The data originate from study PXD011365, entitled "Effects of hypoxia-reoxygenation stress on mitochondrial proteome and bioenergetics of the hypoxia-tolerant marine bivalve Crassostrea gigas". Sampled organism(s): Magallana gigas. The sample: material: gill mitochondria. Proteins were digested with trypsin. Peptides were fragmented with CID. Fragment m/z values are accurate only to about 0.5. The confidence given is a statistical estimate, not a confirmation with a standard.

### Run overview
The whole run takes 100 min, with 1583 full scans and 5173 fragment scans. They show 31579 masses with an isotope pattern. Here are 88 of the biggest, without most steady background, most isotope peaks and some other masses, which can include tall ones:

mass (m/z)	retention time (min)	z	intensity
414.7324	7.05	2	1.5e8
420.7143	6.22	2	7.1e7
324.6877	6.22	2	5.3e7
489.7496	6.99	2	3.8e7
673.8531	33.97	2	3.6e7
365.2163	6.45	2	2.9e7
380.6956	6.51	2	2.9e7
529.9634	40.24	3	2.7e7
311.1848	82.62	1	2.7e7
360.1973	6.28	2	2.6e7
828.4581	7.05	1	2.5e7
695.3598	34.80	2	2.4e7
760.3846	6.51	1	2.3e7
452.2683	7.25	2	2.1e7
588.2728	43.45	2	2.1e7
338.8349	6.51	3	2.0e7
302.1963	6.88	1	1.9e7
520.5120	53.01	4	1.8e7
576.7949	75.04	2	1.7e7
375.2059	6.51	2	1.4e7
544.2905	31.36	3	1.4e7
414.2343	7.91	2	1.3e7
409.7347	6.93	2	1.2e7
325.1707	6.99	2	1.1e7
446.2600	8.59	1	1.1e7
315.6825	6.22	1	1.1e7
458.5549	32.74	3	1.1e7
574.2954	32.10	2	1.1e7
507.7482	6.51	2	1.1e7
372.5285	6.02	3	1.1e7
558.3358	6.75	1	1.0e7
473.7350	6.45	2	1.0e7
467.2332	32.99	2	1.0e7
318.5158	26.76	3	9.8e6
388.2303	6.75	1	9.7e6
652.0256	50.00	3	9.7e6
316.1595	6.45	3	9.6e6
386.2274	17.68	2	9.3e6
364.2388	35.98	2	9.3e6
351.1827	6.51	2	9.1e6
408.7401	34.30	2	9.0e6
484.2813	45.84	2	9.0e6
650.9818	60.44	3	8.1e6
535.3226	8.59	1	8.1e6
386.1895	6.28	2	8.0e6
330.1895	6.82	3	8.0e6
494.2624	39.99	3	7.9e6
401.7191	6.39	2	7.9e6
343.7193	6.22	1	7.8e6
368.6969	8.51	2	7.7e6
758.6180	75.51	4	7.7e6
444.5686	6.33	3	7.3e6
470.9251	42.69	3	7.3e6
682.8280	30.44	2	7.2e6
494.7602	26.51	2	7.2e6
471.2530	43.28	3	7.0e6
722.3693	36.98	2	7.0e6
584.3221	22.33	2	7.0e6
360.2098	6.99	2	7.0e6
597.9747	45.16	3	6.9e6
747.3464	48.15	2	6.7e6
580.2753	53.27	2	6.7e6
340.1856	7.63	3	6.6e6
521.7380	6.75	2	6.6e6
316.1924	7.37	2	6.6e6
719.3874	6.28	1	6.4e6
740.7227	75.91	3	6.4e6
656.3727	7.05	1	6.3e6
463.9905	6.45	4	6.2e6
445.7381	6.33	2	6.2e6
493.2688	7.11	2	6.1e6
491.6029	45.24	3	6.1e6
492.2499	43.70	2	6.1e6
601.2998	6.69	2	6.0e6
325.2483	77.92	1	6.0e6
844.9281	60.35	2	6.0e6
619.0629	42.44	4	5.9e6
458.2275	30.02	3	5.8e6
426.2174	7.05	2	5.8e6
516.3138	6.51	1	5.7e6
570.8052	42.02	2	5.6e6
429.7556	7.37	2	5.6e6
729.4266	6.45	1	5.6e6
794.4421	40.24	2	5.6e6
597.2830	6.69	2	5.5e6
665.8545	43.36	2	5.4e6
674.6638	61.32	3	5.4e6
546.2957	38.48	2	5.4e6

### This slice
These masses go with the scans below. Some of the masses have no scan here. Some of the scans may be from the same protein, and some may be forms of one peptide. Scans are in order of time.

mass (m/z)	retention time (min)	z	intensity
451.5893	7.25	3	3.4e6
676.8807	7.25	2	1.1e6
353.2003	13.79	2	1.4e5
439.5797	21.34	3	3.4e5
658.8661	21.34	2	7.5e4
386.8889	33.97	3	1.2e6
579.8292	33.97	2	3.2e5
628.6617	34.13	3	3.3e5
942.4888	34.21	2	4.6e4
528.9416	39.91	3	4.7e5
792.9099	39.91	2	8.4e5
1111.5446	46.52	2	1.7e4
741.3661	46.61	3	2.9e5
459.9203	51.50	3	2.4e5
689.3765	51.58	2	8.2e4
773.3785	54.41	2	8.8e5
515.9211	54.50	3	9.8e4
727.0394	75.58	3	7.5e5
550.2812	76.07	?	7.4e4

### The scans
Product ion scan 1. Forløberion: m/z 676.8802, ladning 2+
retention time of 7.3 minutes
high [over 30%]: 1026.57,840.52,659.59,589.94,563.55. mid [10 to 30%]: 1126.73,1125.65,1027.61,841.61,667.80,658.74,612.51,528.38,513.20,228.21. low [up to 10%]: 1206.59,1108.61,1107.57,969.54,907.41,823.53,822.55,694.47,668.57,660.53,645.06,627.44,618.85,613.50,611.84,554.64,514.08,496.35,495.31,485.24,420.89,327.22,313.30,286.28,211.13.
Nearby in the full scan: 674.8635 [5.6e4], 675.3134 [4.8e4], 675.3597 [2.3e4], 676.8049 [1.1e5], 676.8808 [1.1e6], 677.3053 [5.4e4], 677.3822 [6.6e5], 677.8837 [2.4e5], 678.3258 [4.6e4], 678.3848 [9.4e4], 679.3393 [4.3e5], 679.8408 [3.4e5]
Shortlist: {"VQVGEPSKPANVK": "firm"}
Assignments: 211.13 [b2-NH3+]; 228.21 [b2+ or y2-H2O+]; 327.22 [b3+]; 420.89 [y8++]; 495.31 [b5-H2O+]; 513.20 [b5+]; 528.38 [y5+]; 563.55 [y11++]; 627.44 [y12++]; 667.80 [prec-H2O++]; 822.55 [y8-H2O+]; 840.52 [y8+]; 841.61 [y8+ 13C]; 969.54 [y9+]; 1026.57 [y10+]; 1027.61 [y10+ 13C]; 1107.57 [b11+]; 1125.65 [y11+]; 1126.73 [y11+ 13C]; 1206.59 [b12+]

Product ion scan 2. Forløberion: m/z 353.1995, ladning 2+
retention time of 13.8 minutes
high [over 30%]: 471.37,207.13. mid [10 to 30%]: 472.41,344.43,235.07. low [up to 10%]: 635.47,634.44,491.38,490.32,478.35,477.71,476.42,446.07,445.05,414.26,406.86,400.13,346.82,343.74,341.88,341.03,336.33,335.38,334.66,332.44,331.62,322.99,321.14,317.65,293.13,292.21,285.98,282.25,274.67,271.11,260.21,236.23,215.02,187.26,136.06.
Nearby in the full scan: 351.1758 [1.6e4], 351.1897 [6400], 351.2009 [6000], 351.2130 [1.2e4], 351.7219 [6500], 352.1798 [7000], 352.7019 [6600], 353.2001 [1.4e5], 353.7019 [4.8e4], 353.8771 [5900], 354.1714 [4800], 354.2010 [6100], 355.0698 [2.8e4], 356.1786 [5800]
Shortlist: {"AYGPGLK": "good"}
Assignments: 136.06 [Y immonium]; 207.13 [a2+]; 235.07 [b2+]; 344.43 [prec-H2O++]; 414.26 [y4+]; 471.37 [y5+]; 472.41 [y5+ 13C]; 634.44 [y6+]; 635.47 [y6+ 13C]

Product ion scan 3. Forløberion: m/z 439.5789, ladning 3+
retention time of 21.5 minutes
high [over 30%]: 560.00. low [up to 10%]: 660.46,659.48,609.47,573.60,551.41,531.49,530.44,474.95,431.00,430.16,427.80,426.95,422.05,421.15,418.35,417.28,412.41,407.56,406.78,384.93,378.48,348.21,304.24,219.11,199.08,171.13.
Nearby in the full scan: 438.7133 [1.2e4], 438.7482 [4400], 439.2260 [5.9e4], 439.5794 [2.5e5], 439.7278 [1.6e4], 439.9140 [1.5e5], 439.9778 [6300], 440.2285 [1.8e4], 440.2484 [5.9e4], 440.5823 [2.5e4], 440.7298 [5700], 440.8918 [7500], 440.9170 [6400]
Shortlist: {"VVGLDKPM[Oxidation]TVNK": "firm"}
Assignments: 171.13 [a2+]; 199.08 [b2+]; 406.78 [y11+++]; 417.28 [y7++]; 474.95 [y8++]; 560.00 [y10++]; 609.47 [y11++]

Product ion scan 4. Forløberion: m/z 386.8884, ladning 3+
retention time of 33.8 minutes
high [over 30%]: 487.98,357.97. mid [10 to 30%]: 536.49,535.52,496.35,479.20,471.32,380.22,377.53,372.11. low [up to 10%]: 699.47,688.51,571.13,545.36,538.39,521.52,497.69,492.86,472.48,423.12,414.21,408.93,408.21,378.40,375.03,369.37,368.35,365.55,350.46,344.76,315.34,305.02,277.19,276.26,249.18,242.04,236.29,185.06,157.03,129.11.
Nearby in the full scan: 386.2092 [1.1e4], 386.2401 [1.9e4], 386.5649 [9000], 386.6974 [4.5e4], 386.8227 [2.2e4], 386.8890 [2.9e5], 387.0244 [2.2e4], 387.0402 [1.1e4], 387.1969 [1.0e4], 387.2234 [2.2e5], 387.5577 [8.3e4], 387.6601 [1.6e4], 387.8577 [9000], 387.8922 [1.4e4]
Shortlist: {"SPFKVEVGPAK": "firm"}
Assignments: 129.11 [y1-H2O+]; 157.03 [a2+]; 185.06 [b2+]; 236.29 [y5++]; 315.34 [y3+]; 344.76 [b6++]; 350.46 [y7++]; 357.97 [y10+++]; 372.11 [y4+]; 471.32 [y5+ or b9++]; 479.20 [y9-H2O++ or y9-NH3++]; 487.98 [y9++]; 536.49 [y10++]; 688.51 [b6+]; 699.47 [y7+]

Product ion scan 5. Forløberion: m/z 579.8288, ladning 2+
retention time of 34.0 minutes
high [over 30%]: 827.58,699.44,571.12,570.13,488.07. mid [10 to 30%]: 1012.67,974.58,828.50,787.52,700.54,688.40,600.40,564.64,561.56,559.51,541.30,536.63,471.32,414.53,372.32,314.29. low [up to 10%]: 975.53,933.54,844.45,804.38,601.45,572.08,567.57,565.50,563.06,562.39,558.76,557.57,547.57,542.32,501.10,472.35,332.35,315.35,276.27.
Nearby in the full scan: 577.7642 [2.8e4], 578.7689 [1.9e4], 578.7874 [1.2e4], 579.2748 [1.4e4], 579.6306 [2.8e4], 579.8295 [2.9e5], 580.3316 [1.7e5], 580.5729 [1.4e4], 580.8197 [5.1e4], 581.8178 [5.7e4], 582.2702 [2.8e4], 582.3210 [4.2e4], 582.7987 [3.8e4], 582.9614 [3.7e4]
Same neutral mass as scan 4, at another charge and at about the same time. Shared peaks include that scan's b6+, y4+, y7+, y9++ and y10++.
Shortlist: {"SPFKVEVGPAK": "firm"}
Assignments: 314.29 [b3-H2O+]; 332.35 [b3+]; 372.32 [y4+]; 414.53 [y8++]; 471.32 [y5+]; 472.35 [y5+ 13C]; 488.07 [y9++]; 536.63 [y10++]; 541.30 [b5-H2O+]; 559.51 [b5+]; 571.12 [prec-H2O++]; 600.40 [y6+]; 601.45 [y6+ 13C]; 688.40 [b6+]; 699.44 [y7+]; 700.54 [y7+ 13C]; 787.52 [b7+]; 827.58 [y8+]; 828.50 [y8+ 13C]; 844.45 [b8+]; 974.58 [y9+]; 975.53 [y9+ 13C]; 1012.67 [b10+]

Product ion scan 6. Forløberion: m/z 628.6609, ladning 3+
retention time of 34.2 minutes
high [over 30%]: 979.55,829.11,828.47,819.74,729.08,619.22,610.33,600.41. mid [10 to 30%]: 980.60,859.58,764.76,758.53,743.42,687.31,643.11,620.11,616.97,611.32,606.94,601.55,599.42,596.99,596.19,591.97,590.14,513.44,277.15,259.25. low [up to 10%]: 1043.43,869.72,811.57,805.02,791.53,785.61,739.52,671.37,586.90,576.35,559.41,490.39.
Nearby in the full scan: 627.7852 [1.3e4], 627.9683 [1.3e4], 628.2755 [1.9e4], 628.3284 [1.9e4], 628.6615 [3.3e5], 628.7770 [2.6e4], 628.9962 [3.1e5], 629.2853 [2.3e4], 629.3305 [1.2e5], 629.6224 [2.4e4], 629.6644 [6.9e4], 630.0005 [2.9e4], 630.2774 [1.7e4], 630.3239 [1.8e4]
Shortlist: {"VEGAAGDPTKVTASGPGLEK": "firm"}
Assignments: 259.25 [y2-NH3+]; 513.44 [b11++]; 599.42 [b13++]; 600.41 [y6+ or b7+]; 643.11 [y13++ or b14++]; 671.37 [b15++]; 687.31 [y7+]; 729.08 [y15++]; 739.52 [b17-H2O++]; 758.53 [y8+]; 764.76 [y16++]; 805.02 [b18++]; 819.74 [y18-H2O++]; 828.47 [y18++]; 859.58 [y9+]; 869.72 [b19++]

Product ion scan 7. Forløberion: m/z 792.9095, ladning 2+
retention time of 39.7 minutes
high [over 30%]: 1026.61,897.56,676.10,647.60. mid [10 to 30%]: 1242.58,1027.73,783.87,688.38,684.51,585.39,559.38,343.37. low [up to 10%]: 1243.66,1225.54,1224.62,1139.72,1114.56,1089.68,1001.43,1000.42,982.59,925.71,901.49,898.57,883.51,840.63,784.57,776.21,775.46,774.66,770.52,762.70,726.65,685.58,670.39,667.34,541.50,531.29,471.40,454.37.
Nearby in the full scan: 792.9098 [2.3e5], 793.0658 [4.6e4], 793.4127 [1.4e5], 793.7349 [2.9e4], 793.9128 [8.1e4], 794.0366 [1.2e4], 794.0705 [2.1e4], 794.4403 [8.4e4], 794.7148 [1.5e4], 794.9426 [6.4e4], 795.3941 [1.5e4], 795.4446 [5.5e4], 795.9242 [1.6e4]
Shortlist: {"AYGPGLEGGVVNQPAR": "firm"}
Assignments: 343.37 [y3+]; 454.37 [y4-NH3+]; 471.40 [y4+]; 531.29 [a6+]; 541.50 [b6-H2O+]; 559.38 [b6+]; 585.39 [y5+]; 647.60 [y13++]; 670.39 [b7-H2O+]; 676.10 [y14++]; 684.51 [y6+]; 685.58 [y6+ 13C]; 688.38 [b7+]; 783.87 [prec-H2O++]; 840.63 [y8+]; 883.51 [b10-H2O+]; 897.56 [y9+]; 898.57 [y9+ 13C]; 901.49 [b10+]; 982.59 [b11-H2O+]; 1000.42 [b11+]; 1001.43 [b11+ 13C]; 1026.61 [y10+]; 1027.73 [y10+ 13C]; 1114.56 [b12+]; 1139.72 [y11+]; 1224.62 [b13-H2O+]; 1225.54 [b13-NH3+]; 1242.58 [b13+]; 1243.66 [b13+ 13C]

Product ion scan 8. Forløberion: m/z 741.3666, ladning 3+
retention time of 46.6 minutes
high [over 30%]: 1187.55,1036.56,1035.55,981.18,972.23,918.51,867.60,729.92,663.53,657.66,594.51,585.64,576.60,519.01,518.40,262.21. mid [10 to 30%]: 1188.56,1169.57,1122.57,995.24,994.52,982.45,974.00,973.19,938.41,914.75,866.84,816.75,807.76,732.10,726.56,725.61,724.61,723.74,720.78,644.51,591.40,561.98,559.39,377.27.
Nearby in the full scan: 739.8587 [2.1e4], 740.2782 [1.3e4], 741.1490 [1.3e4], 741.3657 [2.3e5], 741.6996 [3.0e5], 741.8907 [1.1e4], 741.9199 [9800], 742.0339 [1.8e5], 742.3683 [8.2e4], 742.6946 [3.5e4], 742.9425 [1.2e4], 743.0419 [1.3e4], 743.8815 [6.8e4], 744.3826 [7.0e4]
Shortlist: {"AYGPGLKGGNANSPAEFTIDSR": "good"}
Assignments: 262.21 [y2+]; 377.27 [y3+]; 518.40 [y9++]; 559.39 [b6+]; 561.98 [y10++]; 591.40 [y5+]; 594.51 [b13++]; 644.51 [y19+++]; 663.53 [y20+++]; 816.75 [b17++]; 866.84 [b18++]; 914.75 [b19-H2O++]; 938.41 [y8+]; 972.23 [b20-H2O++]; 981.18 [b20++]; 994.52 [y20++]; 1035.55 [y9+]; 1036.56 [y9+ 13C]; 1122.57 [y10+]; 1169.57 [b13-H2O+]; 1187.55 [b13+]; 1188.56 [b13+ 13C]

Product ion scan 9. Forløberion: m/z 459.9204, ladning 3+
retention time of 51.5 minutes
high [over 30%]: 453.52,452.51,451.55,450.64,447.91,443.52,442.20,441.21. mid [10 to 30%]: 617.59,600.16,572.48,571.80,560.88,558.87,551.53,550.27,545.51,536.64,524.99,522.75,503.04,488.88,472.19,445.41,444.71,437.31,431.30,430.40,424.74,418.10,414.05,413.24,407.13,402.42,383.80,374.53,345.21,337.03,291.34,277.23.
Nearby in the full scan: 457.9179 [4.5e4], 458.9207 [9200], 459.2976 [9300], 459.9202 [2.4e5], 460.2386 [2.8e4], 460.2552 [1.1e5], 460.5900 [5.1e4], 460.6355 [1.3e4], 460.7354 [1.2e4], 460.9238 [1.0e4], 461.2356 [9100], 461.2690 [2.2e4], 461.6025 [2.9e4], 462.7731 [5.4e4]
Shortlist: {"GSIDVVILDPHGR": "good"}
Assignments: 441.21 [y12+++]; 447.91 [b9-H2O++]; 453.52 [y8++]; 472.19 [b5+]; 560.88 [y10++]; 617.59 [y11++]

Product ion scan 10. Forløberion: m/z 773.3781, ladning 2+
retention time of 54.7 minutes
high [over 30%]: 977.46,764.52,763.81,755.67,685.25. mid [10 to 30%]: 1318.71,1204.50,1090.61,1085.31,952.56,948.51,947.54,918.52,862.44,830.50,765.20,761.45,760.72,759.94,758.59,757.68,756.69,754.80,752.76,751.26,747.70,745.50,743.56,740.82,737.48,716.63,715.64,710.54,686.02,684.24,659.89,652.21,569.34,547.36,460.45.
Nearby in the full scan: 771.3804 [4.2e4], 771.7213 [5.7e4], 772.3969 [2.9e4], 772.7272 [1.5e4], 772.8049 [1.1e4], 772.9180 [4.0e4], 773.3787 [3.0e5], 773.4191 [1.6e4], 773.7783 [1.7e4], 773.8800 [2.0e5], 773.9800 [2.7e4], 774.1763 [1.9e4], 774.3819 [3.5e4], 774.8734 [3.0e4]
Shortlist: {"NINNLDSDLSDGLR": "firm"}
Assignments: 460.45 [y4+]; 547.36 [y5+]; 569.34 [b5+]; 659.89 [y12++]; 684.24 [b6+]; 716.63 [y13++]; 764.52 [prec-H2O++]; 862.44 [y8+]; 977.46 [y9+]; 1090.61 [y10+]; 1204.50 [y11+]; 1318.71 [y12+]

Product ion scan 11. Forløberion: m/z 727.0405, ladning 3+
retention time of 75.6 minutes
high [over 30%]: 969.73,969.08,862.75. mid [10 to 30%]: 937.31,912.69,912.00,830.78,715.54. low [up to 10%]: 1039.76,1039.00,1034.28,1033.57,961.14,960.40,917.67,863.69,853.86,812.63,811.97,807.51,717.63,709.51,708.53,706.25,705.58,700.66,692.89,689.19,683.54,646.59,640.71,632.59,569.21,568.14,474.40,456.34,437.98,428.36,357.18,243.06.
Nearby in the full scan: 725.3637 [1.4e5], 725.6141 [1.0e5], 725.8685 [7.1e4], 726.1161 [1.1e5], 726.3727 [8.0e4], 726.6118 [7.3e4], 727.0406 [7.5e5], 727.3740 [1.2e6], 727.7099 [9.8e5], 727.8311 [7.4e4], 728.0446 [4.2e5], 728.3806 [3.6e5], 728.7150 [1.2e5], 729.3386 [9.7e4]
Shortlist: {"LENVTM[Oxidation]VLEFLERDEGIR": "firm"}
Assignments: 243.06 [b2+]; 357.18 [b3+]; 474.40 [y4+]; 632.59 [y10++]; 811.97 [y13++]; 862.75 [y14++]; 912.00 [y15++]; 937.31 [b16-H2O++]; 969.08 [y16++]; 1033.57 [y17++]

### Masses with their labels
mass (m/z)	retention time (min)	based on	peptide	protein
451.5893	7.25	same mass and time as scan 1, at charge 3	VQVGEPSKPANVK	Filamin-C (K1PW06)
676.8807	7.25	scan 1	VQVGEPSKPANVK	Filamin-C (K1PW06)
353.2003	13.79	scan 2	AYGPGLK	Filamin-C (K1PW06)
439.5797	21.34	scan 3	VVGLDKPM[Oxidation]TVNK	Filamin-C (K1PW06)
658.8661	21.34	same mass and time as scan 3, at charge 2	VVGLDKPM[Oxidation]TVNK	Filamin-C (K1PW06)
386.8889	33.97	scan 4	SPFKVEVGPAK	Filamin-C (K1PW06)
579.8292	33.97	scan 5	SPFKVEVGPAK	Filamin-C (K1PW06)
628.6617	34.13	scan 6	VEGAAGDPTKVTASGPGLEK	Filamin-C (K1PW06)
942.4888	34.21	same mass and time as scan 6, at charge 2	VEGAAGDPTKVTASGPGLEK	Filamin-C (K1PW06)
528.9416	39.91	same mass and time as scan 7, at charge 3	AYGPGLEGGVVNQPAR	Filamin-C (K1PW06)
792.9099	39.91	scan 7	AYGPGLEGGVVNQPAR	Filamin-C (K1PW06)
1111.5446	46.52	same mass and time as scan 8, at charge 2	AYGPGLKGGNANSPAEFTIDSR	Filamin-C (K1PW06)
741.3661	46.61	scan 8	AYGPGLKGGNANSPAEFTIDSR	Filamin-C (K1PW06)
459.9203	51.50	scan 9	GSIDVVILDPHGR	Filamin-C (K1PW06)
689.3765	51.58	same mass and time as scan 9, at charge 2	GSIDVVILDPHGR	Filamin-C (K1PW06)
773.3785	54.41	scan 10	NINNLDSDLSDGLR	Filamin-C (K1PW06)
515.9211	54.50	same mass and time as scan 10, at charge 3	NINNLDSDLSDGLR	Filamin-C (K1PW06)
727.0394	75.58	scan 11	LENVTM[Oxidation]VLEFLERDEGIR	Filamin-C (K1PW06)
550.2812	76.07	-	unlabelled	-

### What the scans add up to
- Scans 1, 2, 3, 4, 5, 6, 7, 8, 9, 10 and 11: 10 peptides of Filamin-C (CGI_10003521, K1PW06, Magallana gigas). These scans cover residues 52-65, 92-109, 425-444, 477-489, 632-642, 648-663, 836-848, 945-956 and 1039-1060 of its 3016 residues.